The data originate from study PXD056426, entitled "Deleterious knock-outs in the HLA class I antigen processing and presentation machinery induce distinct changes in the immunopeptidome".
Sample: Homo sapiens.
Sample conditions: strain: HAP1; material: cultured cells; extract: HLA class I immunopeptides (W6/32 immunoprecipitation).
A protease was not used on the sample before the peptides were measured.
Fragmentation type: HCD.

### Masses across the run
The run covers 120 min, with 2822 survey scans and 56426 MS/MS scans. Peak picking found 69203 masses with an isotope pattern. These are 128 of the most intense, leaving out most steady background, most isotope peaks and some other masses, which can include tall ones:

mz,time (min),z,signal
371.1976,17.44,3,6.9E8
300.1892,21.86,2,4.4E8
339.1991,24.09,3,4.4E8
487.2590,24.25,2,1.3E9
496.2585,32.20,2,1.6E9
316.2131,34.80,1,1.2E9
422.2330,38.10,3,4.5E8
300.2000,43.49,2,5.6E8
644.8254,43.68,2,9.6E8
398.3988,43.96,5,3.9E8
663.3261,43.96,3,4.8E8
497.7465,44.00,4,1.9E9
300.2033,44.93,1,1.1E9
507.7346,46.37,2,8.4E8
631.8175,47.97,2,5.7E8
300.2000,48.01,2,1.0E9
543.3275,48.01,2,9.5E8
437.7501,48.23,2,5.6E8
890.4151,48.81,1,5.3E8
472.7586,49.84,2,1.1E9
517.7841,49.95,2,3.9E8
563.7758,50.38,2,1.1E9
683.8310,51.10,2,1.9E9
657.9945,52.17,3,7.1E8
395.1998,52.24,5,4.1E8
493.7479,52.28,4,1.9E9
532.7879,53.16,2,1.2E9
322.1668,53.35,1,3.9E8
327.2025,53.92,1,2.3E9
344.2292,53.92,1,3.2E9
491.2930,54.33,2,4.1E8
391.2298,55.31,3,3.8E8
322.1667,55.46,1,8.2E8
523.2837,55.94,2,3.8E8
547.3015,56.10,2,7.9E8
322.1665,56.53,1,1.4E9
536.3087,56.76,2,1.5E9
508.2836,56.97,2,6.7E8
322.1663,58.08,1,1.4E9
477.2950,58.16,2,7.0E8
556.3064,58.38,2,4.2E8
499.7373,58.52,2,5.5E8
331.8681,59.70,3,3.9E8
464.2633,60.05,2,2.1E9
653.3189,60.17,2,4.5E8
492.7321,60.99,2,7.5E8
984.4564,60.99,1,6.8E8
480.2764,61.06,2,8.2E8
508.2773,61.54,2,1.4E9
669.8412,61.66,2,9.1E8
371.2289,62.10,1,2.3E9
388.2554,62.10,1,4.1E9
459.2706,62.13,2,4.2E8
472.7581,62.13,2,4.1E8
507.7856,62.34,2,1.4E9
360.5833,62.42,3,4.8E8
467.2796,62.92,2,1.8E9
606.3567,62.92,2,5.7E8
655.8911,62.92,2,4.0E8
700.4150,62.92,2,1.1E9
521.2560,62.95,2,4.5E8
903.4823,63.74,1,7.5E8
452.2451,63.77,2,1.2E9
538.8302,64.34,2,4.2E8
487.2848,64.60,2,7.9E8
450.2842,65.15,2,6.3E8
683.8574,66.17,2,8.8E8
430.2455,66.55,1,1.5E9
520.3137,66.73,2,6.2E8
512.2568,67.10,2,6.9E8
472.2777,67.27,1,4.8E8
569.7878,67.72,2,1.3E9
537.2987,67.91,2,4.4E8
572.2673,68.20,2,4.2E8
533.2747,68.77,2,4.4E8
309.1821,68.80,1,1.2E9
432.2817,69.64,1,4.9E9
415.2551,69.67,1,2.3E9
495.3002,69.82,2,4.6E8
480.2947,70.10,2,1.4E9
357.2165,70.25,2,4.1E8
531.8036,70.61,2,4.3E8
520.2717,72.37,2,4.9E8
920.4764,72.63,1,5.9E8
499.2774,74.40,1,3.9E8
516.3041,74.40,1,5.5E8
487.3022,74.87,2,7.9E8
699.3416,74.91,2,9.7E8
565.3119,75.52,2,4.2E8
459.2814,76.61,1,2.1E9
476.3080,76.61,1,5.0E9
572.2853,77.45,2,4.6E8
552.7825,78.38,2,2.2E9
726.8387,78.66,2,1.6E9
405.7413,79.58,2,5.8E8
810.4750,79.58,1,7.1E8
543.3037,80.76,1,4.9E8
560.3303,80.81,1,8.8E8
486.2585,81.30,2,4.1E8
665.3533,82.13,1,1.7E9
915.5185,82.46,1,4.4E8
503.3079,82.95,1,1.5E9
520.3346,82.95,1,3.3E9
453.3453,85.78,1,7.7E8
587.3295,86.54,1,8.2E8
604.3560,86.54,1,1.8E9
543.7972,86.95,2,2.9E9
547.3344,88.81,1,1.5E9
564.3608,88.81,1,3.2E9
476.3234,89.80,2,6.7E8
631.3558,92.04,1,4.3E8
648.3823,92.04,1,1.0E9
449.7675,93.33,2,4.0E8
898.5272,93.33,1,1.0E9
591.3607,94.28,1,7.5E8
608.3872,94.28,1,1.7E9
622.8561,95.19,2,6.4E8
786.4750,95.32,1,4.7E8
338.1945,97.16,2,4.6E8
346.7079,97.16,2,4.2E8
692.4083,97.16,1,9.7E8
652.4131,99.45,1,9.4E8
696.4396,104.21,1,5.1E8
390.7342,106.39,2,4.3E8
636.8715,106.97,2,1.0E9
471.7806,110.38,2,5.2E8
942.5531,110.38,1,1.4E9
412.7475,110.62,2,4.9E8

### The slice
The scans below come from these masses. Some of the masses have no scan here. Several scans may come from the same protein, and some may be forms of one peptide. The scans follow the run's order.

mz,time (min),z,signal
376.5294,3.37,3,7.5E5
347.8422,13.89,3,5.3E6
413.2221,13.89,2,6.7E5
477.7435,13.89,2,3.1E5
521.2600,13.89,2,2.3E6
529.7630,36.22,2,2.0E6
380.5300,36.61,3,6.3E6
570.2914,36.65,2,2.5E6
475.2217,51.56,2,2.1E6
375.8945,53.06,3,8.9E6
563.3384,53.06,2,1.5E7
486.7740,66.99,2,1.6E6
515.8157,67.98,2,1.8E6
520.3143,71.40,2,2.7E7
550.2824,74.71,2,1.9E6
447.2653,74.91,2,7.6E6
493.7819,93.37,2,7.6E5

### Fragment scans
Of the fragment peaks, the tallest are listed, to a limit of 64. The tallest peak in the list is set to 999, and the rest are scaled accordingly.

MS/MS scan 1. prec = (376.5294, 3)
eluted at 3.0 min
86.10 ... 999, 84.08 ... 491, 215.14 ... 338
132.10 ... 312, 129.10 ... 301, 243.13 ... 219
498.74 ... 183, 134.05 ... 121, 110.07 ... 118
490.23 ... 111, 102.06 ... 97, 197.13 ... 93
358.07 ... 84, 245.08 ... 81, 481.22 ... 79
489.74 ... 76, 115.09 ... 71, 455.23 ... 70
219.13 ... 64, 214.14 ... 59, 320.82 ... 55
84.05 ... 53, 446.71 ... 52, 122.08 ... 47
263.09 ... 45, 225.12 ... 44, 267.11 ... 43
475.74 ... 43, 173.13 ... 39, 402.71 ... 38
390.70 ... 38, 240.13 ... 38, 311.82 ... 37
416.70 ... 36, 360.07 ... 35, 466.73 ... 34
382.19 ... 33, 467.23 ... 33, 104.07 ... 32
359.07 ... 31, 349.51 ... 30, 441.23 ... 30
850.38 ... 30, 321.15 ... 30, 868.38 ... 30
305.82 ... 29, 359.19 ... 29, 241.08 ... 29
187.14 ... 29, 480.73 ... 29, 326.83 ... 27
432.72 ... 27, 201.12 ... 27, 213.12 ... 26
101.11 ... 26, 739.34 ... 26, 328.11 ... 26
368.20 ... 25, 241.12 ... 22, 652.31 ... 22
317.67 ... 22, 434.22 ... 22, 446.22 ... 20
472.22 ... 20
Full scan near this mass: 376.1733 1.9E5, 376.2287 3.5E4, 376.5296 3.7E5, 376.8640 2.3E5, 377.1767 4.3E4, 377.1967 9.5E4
Proposed sequence: KEKQHEESL [likely, 75%]; alternatively other [long shot, 25%]
Peaks accounted for:
86.10: Imm-L/I
84.08: Imm-K-NH3
132.10: y1
498.74: b8++
110.07: Imm-H
490.23: b8-NH3++
102.06: Imm-E
489.74: b8-H2O++
455.23: b7++
219.13: y2
84.05: Imm-E-H2O
446.71: b7-NH3++
267.11: int. HE
390.70: b6++
240.13: b2-H2O
382.19: b6-NH3++
201.12: y2-H2O
101.11: a1
241.12: b2-NH3
317.67: b5-NH3++
446.22: b7-H2O++

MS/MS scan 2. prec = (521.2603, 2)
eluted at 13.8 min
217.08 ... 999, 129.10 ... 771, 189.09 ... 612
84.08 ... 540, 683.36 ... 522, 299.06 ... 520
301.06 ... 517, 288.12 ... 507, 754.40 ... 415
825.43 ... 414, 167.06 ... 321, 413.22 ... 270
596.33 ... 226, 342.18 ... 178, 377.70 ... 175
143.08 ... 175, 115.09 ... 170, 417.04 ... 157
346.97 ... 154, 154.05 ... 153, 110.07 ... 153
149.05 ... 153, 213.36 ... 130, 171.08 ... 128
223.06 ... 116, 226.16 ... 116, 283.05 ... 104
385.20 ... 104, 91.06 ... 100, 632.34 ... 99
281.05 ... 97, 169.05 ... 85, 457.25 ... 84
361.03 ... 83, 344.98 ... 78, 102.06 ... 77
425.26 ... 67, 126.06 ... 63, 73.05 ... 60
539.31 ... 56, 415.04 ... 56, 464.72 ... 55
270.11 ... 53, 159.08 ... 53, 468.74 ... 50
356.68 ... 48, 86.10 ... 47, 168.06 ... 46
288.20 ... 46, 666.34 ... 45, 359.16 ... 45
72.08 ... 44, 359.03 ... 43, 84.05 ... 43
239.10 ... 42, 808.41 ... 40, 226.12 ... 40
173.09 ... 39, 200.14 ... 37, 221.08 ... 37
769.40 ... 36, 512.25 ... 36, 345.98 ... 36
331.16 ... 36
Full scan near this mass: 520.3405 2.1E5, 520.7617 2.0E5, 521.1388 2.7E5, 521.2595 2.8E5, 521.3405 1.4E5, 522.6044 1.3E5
Proposed sequence: SEAASGNHRL [near certain, 99%]
Peaks accounted for:
217.08: b2
189.09: a2
683.36: y6
288.12: b3
754.40: y7
825.43: y8
413.22: y8++
596.33: y5
342.18: y6++
377.70: y7++
143.08: int. AA
115.09: int. AA-CO
110.07: Imm-H
102.06: Imm-E
425.26: y3
539.31: y4
270.11: b3-H2O
159.08: int. AS
468.74: y9-H2O++
86.10: Imm-L/I
288.20: y2
666.34: y6-NH3
359.16: b4
84.05: Imm-E-H2O
808.41: y8-NH3
512.25: parent-H2O++
331.16: a4

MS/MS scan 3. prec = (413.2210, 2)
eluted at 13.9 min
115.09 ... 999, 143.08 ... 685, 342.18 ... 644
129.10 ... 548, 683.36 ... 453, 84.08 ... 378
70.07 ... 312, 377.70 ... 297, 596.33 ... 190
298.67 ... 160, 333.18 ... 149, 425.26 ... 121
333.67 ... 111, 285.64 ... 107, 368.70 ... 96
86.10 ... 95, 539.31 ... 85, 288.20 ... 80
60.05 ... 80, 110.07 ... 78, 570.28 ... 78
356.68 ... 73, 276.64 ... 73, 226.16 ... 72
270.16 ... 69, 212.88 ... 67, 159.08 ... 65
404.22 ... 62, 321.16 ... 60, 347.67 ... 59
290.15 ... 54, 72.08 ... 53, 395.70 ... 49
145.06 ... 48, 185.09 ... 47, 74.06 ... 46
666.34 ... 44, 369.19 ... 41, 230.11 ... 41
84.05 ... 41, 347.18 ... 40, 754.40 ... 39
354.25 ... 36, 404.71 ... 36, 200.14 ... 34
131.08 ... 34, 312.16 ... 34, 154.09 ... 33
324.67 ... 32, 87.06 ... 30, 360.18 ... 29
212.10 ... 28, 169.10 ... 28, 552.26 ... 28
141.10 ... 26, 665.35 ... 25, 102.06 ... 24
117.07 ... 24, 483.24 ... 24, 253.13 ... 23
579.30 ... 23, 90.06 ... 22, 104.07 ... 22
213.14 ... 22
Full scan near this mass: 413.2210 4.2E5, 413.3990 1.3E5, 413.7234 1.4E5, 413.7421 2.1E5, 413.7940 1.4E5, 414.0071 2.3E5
Compared with scan 2, this peptide measures about 216.08 Da lighter. Shared peaks include that scan's y2, y3, y4, y5, y6, y6++, y7 and y7++. Moved by the same mass: that scan's b4 to 143.08 (b2 here).
Proposed sequence: AASGNHRL [near certain, 99%]
Peaks accounted for:
115.09: a2
143.08: b2
342.18: y6++
683.36: y6
377.70: y7++
596.33: y5
298.67: y5++
333.18: y6-H2O++
425.26: y3
333.67: y6-NH3++
368.70: y7-H2O++
86.10: Imm-L/I
539.31: y4
288.20: y2
60.05: Imm-S
110.07: Imm-H
270.16: y4++
159.08: int. AS
404.22: parent-H2O++
347.67: b7++
290.15: y5-NH3++
145.06: int. SG
666.34: y6-NH3
369.19: y7-NH3++
230.11: b3
754.40: y7
404.71: parent-NH3++
131.08: int. AS-CO
87.06: Imm-N
212.10: b3-H2O
665.35: y6-H2O
117.07: int. SG-CO
579.30: y5-NH3

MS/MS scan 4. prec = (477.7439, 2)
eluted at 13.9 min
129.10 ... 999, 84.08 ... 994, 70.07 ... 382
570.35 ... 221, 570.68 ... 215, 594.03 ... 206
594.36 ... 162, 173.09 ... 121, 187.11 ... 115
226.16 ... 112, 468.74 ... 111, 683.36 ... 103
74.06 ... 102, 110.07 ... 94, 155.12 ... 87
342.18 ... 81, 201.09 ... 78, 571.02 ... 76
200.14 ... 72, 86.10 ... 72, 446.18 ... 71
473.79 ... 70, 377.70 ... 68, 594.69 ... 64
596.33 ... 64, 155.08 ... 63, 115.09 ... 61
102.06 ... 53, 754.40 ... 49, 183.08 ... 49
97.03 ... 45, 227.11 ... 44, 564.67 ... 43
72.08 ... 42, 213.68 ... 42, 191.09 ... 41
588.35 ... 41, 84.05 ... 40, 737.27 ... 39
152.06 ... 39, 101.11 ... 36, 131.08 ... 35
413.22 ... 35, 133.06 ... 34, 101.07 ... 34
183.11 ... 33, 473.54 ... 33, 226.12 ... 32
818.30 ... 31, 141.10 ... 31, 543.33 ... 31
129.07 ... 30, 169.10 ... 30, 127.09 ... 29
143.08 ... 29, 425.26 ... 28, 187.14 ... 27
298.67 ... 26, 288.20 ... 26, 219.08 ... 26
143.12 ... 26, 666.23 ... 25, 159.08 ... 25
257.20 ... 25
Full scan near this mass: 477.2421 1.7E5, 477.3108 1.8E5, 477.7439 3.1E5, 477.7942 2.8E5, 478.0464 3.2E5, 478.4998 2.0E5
Against scan 2, the neutral mass is about 87.03 Da lighter. The peaks in common include that scan's y2, y3, y5, y6, y6++, y7, y7++ and y8++. Shifted by that mass: that scan's b3 to 201.09 (b2 here).
Proposed sequence: EAASGNHRL [near certain, 99%]
Peaks accounted for:
173.09: a2
468.74: parent-H2O++
683.36: y6
110.07: Imm-H
342.18: y6++
201.09: b2
86.10: Imm-L/I
377.70: y7++
596.33: y5
102.06: a1
754.40: y7
183.08: b2-H2O
84.05: Imm-E-H2O
413.22: y8++
425.26: y3
298.67: y5++
288.20: y2

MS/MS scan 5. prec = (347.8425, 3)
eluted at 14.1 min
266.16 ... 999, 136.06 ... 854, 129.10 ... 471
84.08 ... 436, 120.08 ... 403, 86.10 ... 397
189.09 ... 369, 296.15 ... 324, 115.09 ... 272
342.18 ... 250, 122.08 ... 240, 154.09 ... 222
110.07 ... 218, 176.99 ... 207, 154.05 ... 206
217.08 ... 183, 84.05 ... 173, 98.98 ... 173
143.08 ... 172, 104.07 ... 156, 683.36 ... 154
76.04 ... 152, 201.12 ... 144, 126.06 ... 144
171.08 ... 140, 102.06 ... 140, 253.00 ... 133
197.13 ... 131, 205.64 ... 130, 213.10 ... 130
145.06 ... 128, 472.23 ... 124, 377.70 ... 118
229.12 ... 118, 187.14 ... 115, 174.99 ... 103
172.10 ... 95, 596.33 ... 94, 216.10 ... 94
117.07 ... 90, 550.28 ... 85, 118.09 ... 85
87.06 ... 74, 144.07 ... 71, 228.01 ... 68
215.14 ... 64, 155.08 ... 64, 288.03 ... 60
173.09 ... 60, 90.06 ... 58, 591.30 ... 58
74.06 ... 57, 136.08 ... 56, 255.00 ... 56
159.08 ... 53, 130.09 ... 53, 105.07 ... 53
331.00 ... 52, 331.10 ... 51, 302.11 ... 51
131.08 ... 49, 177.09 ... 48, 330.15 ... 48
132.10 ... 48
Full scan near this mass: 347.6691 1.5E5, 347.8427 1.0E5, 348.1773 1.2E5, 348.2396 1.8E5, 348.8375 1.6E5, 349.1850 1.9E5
Same neutral mass as scan 2, in a different charge state and at about the same time. Recurring here: that scan's b2, y5, y6, y6++ and y7++.
Proposed sequence: SEAASGNHRL [near certain, 99%]
Peaks accounted for:
86.10: Imm-L/I
189.09: a2
342.18: y6++
110.07: Imm-H
217.08: b2
84.05: Imm-E-H2O
683.36: y6
102.06: Imm-E
377.70: y7++
596.33: y5
87.06: Imm-N
132.10: y1

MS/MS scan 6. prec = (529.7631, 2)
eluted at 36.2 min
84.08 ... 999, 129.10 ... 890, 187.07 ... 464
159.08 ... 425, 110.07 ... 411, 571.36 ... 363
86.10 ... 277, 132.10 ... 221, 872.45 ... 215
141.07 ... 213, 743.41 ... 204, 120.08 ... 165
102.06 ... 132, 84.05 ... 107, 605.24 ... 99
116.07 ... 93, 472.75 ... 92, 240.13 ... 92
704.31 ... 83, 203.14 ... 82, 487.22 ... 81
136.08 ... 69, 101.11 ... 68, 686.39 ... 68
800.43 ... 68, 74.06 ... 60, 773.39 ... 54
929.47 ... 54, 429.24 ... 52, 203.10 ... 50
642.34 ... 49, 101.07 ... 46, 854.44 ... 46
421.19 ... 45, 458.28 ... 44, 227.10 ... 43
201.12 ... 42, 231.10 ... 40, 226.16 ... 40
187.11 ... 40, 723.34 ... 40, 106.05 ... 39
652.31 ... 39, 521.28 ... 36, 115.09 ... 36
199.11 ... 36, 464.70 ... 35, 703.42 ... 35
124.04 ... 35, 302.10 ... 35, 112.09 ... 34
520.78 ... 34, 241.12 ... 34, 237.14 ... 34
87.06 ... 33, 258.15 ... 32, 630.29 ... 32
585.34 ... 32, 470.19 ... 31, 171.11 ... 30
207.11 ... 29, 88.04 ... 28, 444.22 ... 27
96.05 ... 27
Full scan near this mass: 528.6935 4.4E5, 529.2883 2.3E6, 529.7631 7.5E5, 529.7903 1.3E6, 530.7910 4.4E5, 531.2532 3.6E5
Proposed sequence: GEEGTRPEAL [near certain, 99%]
Peaks accounted for:
187.07: b2
159.08: a2
86.10: Imm-L/I
132.10: y1
872.45: y8
743.41: y7
102.06: Imm-E
84.05: Imm-E-H2O
203.14: y2
686.39: y6
74.06: Imm-T
429.24: y4
854.44: y8-H2O
112.09: Imm-R-NH3
630.29: b6
585.34: y5
444.22: int. EGTR
Likely interfering peptide: KENDPSVRL (2+), giving b2 258.15, b4 487.22, y5 571.36, y7 800.43, y8 929.47

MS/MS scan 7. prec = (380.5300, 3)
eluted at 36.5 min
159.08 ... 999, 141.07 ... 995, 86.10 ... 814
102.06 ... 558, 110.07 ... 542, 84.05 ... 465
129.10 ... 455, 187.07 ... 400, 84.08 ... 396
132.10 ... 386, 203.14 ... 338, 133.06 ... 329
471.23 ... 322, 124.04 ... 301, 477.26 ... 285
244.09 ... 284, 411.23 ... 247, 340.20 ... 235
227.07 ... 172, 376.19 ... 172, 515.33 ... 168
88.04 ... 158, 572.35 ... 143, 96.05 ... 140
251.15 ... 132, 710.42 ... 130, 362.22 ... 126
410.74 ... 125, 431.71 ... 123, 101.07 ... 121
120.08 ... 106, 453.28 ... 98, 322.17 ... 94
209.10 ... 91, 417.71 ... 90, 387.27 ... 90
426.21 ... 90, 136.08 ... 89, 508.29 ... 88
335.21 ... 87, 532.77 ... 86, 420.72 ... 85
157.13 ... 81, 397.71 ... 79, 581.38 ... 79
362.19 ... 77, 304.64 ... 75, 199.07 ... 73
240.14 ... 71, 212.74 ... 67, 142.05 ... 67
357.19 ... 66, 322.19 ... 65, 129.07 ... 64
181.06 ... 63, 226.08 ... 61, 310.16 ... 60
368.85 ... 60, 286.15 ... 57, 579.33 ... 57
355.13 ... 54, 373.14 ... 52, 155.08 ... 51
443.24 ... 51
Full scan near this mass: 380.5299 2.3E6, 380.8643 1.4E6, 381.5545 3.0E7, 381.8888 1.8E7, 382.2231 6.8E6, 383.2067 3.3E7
Proposed sequence: GEDQEKIHAL [near certain, 99%]
Peaks accounted for:
159.08: a2
86.10: Imm-L/I
102.06: Imm-E
110.07: Imm-H
84.05: Imm-E-H2O
187.07: b2
84.08: Imm-K-NH3
132.10: y1
203.14: y2
477.26: y8++
411.23: y7-NH3++
340.20: y3
88.04: Imm-D
710.42: y6
410.74: y7-H2O++
101.07: Imm-Q
453.28: y4
508.29: int. EKIH
532.77: y9-H2O++
581.38: y5
322.19: y3-H2O
355.13: int. EDQ-H2O
373.14: int. EDQ

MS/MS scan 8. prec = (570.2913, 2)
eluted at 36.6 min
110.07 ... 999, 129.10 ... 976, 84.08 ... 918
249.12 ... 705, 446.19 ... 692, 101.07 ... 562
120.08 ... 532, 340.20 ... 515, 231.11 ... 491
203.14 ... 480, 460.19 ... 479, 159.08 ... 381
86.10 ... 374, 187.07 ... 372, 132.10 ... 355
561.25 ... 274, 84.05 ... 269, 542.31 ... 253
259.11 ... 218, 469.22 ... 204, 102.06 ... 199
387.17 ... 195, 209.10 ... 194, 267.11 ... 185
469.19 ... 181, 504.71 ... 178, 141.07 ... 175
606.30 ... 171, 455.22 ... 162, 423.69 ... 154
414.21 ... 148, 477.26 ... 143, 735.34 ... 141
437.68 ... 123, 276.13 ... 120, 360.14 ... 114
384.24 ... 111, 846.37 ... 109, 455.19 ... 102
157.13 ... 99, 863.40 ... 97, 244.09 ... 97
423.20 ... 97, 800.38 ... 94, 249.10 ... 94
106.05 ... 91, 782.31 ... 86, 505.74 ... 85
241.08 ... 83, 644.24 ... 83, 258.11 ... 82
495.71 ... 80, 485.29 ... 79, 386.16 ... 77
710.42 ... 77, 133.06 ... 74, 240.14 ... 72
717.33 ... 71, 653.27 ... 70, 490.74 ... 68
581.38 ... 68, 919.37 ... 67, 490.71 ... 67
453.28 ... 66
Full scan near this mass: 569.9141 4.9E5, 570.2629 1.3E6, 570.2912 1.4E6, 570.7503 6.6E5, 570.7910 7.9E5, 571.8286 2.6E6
Same neutral mass as scan 7, at another charge and at about the same time. The peaks in common include scan 7's b2, y1, y2, y3, y4, y5, y6 and y8++.
Proposed sequence: GEDQEKIHAL [near certain, 99%]
Peaks accounted for:
110.07: Imm-H
84.08: Imm-K-NH3
101.07: Imm-Q
340.20: y3
203.14: y2
159.08: a2
86.10: Imm-L/I
187.07: b2
132.10: y1
84.05: Imm-E-H2O
469.22: b8++
102.06: Imm-E
477.26: y8++
800.38: b7
710.42: y6
581.38: y5
453.28: y4

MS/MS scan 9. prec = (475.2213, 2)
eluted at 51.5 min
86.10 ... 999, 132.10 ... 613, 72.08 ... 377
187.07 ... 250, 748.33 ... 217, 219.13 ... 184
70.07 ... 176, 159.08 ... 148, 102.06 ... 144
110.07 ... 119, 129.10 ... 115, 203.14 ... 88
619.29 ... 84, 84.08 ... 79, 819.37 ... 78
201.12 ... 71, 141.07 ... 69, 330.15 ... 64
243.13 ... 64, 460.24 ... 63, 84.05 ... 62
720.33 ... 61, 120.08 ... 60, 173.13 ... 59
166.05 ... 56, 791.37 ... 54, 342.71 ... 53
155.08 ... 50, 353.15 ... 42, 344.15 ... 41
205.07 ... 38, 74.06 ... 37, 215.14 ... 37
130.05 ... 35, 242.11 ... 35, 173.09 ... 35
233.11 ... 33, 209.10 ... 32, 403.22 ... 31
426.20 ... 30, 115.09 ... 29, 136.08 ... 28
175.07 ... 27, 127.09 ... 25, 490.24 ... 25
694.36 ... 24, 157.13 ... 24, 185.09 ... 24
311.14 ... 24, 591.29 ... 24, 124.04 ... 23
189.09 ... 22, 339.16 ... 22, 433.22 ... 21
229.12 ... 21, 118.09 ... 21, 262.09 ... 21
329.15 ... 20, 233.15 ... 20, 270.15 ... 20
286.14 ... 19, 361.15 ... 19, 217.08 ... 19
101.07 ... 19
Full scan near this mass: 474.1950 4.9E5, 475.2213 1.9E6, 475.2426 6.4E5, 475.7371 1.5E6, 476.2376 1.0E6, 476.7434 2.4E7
Proposed sequence: GEVGM(+15.99)GPSSL [near certain, 99%]
Peaks accounted for:
86.10: Imm-L/I
132.10: y1
72.08: Imm-V
187.07: b2
219.13: y2
70.07: Imm-P
159.08: a2
102.06: Imm-E
201.12: y2-H2O
460.24: y5
84.05: Imm-E-H2O
155.08: int. GP
205.07: int. GM(+15.99)
242.11: int. GPS
403.22: y4
426.20: b5-CH4SO
175.07: int. SS
127.09: int. GP-CO
185.09: int. PS
229.12: int. EV
262.09: int. GM(+15.99)G
329.15: int. GPSS
286.14: b3
361.15: int. VGM(+15.99)G

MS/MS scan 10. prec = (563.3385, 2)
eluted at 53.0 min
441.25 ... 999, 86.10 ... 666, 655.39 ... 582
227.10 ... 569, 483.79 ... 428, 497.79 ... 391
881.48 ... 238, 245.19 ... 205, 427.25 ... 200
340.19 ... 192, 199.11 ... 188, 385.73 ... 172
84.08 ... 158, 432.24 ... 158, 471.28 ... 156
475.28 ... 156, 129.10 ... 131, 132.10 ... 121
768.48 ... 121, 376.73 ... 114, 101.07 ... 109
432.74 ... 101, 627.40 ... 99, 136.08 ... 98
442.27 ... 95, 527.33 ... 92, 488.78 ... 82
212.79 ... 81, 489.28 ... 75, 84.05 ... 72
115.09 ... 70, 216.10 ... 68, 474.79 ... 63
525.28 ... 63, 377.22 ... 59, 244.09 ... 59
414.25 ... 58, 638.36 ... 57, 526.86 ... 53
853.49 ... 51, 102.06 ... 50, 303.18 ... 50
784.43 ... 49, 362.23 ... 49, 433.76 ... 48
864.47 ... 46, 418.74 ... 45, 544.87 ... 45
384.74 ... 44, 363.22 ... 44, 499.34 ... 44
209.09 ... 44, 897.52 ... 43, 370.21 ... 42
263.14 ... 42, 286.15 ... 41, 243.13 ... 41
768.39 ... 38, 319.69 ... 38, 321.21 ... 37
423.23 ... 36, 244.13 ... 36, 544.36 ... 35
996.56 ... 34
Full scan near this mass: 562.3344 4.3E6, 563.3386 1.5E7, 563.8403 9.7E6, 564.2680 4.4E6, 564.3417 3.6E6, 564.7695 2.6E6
Proposed sequence: REKIQPEIL [near certain, 99%]
Peaks accounted for:
441.25: b7++
86.10: Imm-L/I
655.39: b5
227.10: int. PE
497.79: b8++
881.48: b7
245.19: y2
340.19: int. PEI
199.11: int. PE-CO
84.08: Imm-K-NH3
432.24: b7-H2O++
471.28: y4
132.10: y1
376.73: b6++
101.07: Imm-Q
432.74: b7-NH3++
627.40: a5
527.33: b4
488.78: b8-H2O++
489.28: b8-NH3++
84.05: Imm-E-H2O
414.25: b3
638.36: b5-NH3
853.49: a7
102.06: Imm-E
864.47: b7-NH3
499.34: a4
209.09: int. PE-H2O
286.15: b2
243.13: int. EI
319.69: b5-NH3++

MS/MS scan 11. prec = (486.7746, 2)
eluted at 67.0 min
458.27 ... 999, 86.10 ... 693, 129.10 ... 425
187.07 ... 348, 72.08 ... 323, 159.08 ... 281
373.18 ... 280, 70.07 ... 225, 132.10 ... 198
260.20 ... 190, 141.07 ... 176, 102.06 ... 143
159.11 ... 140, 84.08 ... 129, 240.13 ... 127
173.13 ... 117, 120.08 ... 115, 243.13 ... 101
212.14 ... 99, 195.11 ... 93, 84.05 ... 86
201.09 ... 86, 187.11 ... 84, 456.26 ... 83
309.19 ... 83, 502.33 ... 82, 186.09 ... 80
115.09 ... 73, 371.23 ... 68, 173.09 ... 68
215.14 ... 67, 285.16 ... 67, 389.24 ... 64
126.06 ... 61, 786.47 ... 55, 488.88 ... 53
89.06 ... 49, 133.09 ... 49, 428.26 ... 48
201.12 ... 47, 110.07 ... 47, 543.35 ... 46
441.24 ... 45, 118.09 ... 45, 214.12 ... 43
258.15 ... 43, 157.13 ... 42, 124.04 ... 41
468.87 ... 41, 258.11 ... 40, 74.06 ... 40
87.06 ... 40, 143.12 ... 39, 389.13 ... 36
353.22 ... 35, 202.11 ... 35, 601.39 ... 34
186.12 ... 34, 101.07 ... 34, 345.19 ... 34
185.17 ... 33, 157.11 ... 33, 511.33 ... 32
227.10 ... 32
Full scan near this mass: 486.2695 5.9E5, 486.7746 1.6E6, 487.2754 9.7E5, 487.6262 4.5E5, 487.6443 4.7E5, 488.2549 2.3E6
Proposed sequence: GEANVLEKL [near certain, 99%]
Peaks accounted for:
86.10: Imm-L/I
187.07: b2
72.08: Imm-V
159.08: a2
132.10: y1
260.20: y2
102.06: Imm-E
84.08: Imm-K-NH3
84.05: Imm-E-H2O
502.33: y4
371.23: y3-H2O
285.16: int. ANV
389.24: y3
786.47: y7
258.11: b3
87.06: Imm-N
601.39: y5

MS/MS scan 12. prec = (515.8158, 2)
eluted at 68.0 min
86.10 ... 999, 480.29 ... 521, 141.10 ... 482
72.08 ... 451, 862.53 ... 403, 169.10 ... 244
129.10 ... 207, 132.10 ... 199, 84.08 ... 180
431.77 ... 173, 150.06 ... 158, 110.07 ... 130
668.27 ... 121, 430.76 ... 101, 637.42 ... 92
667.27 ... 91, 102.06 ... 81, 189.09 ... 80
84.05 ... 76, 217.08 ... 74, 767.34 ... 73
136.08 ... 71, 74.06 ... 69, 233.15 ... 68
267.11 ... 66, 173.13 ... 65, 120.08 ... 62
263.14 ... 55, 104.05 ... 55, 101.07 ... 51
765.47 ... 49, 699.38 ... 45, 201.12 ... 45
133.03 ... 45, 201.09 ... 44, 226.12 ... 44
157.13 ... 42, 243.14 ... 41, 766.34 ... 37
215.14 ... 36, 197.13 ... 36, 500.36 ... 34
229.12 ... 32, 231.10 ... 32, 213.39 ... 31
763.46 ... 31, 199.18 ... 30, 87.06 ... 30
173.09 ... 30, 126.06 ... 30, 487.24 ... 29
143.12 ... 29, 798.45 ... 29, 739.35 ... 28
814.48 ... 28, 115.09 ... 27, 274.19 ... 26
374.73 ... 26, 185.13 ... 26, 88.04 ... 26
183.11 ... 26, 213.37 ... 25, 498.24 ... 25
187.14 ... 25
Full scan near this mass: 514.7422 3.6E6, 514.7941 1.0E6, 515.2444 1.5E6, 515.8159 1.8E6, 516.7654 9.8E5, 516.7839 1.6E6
Proposed sequence: APPQHLIRV [very likely, 95%]
Peaks accounted for:
86.10: Imm-L/I
480.29: y8++
141.10: a2
72.08: Imm-V
862.53: y7
169.10: b2
431.77: y7++
110.07: Imm-H
637.42: y5
84.05: Imm-Q-NH3
101.07: Imm-Q
765.47: y6
226.12: int. PQ
500.36: y4
274.19: y2
374.73: y6-NH3++

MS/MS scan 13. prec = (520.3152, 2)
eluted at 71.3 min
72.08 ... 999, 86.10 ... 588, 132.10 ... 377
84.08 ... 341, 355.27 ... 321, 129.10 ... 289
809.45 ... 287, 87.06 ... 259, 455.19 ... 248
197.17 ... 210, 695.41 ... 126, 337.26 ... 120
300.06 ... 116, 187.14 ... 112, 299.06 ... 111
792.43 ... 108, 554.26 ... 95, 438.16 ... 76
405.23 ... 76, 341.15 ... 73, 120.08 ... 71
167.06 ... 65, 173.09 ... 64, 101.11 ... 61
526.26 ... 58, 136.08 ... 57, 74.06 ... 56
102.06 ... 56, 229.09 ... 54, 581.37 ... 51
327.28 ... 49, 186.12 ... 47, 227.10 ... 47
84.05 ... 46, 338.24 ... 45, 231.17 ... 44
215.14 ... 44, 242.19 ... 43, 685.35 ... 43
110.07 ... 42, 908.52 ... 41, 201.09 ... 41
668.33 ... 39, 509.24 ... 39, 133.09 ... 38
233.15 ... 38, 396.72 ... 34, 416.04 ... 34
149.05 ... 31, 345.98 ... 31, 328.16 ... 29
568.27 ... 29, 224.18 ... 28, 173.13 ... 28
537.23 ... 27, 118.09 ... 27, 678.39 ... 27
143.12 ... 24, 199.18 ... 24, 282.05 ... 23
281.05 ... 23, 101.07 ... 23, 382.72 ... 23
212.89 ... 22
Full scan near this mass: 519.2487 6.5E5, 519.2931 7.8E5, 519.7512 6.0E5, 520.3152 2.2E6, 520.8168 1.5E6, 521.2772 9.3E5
Proposed sequence: KLLPENNVL [near certain, 99%]
Peaks accounted for:
72.08: Imm-V
86.10: Imm-L/I
132.10: y1
84.08: Imm-K-NH3
355.27: b3
809.45: b7
87.06: Imm-N
455.19: int. PENN
695.41: b6
337.26: b3-H2O
792.43: b7-NH3
554.26: int. PENNV
405.23: b7++
341.15: int. PEN
101.11: a1
102.06: Imm-E
229.09: int. NN
581.37: b5
327.28: a3
227.10: int. PE
84.05: Imm-E-H2O
338.24: b3-NH3
231.17: y2
242.19: b2
685.35: y6
908.52: b8
668.33: y6-NH3
396.72: b7-NH3++
328.16: int. NNV
224.18: b2-H2O
678.39: b6-NH3

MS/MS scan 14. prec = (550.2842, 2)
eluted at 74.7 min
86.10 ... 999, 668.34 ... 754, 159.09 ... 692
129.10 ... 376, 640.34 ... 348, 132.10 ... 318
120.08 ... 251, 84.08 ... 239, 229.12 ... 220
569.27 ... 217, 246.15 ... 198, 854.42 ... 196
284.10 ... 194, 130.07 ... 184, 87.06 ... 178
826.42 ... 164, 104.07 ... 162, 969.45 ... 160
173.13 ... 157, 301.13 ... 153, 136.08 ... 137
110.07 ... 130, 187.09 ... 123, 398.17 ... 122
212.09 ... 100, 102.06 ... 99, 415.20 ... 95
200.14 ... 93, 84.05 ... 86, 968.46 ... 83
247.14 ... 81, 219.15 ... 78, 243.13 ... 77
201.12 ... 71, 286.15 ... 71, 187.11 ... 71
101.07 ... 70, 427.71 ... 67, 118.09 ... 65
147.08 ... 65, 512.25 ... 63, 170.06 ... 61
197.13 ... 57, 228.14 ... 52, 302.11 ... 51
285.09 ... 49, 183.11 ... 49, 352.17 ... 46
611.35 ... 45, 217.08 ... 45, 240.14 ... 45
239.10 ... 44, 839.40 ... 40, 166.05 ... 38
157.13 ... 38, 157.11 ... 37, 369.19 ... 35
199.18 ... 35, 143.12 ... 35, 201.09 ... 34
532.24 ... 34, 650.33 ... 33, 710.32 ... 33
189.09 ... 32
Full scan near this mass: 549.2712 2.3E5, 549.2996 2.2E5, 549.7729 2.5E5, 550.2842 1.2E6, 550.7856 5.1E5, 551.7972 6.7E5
Proposed sequence: REPEGVWNL [near certain, 99%]
Peaks accounted for:
86.10: Imm-L/I
668.34: b6
159.09: Imm-W
640.34: a6
132.10: y1
229.12: y2-NH3
569.27: b5
246.15: y2
854.42: b7
87.06: Imm-N
826.42: a7
301.13: int. WN
102.06: Imm-E
415.20: y3-NH3
84.05: Imm-E-H2O
968.46: b8
286.15: b2
427.71: b7++
512.25: b4
228.14: y2-H2O
650.33: b6-H2O

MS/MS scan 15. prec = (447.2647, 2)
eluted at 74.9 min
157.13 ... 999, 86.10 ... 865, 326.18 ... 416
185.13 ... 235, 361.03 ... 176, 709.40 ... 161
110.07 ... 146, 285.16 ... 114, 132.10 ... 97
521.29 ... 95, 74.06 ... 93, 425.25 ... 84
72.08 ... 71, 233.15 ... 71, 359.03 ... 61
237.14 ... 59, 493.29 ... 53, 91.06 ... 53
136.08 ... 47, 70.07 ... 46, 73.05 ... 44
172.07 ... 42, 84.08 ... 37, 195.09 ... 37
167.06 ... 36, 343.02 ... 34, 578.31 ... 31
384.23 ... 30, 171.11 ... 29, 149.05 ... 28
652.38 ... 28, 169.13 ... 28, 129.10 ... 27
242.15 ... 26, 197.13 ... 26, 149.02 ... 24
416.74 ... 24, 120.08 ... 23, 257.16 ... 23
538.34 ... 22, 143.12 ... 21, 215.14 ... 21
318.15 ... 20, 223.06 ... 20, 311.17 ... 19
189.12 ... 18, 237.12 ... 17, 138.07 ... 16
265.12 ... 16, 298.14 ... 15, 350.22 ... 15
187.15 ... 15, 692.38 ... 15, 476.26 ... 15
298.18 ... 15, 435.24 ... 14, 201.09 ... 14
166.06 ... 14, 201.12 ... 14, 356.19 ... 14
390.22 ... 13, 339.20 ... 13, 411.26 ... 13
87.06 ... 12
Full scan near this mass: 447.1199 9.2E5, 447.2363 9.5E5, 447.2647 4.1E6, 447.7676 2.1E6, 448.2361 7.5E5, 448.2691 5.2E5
Proposed sequence: ALGNIVHGL [near certain, 99%]
Peaks accounted for:
157.13: a2
86.10: Imm-L/I
326.18: y3
185.13: b2
709.40: y7
110.07: Imm-H
285.16: int. LGN
132.10: y1
425.25: y4
72.08: Imm-V
237.14: int. VH
172.07: int. GN
195.09: int. HG
384.23: int. GNIV
171.11: y2-H2O
652.38: y6
242.15: b3
538.34: y5
189.12: y2
350.22: int. IVH
692.38: y7-NH3
356.19: b4
87.06: Imm-N

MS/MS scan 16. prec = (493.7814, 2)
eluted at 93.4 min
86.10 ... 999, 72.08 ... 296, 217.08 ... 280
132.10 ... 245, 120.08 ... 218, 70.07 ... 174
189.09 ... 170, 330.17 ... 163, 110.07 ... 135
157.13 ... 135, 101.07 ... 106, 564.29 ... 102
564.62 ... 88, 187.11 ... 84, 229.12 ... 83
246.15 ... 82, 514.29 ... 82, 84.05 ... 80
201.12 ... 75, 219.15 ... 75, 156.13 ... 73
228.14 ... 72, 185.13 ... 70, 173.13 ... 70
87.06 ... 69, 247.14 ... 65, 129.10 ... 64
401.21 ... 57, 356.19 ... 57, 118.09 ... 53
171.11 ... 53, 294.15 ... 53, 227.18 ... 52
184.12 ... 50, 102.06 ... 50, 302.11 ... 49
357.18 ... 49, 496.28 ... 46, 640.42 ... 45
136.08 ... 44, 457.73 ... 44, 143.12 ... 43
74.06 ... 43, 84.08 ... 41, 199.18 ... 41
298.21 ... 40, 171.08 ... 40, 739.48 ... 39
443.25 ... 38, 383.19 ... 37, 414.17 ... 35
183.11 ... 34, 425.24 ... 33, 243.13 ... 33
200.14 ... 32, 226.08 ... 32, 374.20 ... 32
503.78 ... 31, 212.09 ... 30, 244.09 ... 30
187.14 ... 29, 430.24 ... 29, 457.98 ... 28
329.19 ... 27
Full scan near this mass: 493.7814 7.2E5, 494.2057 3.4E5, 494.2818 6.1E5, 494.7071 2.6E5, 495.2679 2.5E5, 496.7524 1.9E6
Proposed sequence: SEILAVQNL [near certain, 99%]
Peaks accounted for:
86.10: Imm-L/I
72.08: Imm-V
217.08: b2
132.10: y1
189.09: a2
330.17: b3
157.13: int. LA-CO
101.07: Imm-Q
229.12: y2-NH3
246.15: y2
514.29: b5
84.05: Imm-E-H2O
228.14: y2-H2O
185.13: int. LA
87.06: Imm-N
356.19: y3-H2O
171.11: int. AV
227.18: int. IL
102.06: Imm-E
357.18: y3-NH3
496.28: b5-H2O
143.12: int. AV-CO
199.18: int. IL-CO
298.21: int. ILA
443.25: b4
425.24: b4-H2O
243.13: int. EI
374.20: y3

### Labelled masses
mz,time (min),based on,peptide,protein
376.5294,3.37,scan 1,KEKQHEESL (uncertain),"UACA, if the peptide is right"
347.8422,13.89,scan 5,SEAASGNHRL,UACA
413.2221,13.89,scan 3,AASGNHRL,UACA
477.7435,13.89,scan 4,EAASGNHRL,UACA
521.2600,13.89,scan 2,SEAASGNHRL,UACA
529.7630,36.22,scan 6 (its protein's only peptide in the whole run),GEEGTRPEAL,HPS6 (rests on one peptide)
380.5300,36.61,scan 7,GEDQEKIHAL,UACA
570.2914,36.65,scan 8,GEDQEKIHAL,UACA
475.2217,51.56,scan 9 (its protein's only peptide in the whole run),GEVGM(+15.99)GPSSL,ZNF627 (rests on one peptide)
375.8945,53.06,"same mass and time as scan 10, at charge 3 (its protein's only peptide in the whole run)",REKIQPEIL,ELMO2 (rests on one peptide)
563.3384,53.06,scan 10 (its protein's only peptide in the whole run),REKIQPEIL,ELMO2 (rests on one peptide)
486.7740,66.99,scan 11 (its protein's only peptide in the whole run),GEANVLEKL,KIF27 (rests on one peptide)
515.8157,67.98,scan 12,APPQHLIRV,TP53
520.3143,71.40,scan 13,KLLPENNVL,TP53
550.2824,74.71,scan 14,REPEGVWNL,ZSWIM8
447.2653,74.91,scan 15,ALGNIVHGL,FOCAD
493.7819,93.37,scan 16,SEILAVQNL,UACA

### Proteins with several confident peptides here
- Scans 2, 3, 4, 5, 7, 8 and 16: 5 peptides of Uveal autoantigen with coiled-coil domains and ankyrin repeats (UACA, Q9BZF9). These scans cover residues 529-538, 835-844 and 1098-1106 of its 1416 residues. Scan 1 may belong here too.
- Scans 12 and 13: 2 peptides of Cellular tumor antigen p53 (TP53, P04637). These scans cover residues 24-32 and 189-197 of its 393 residues.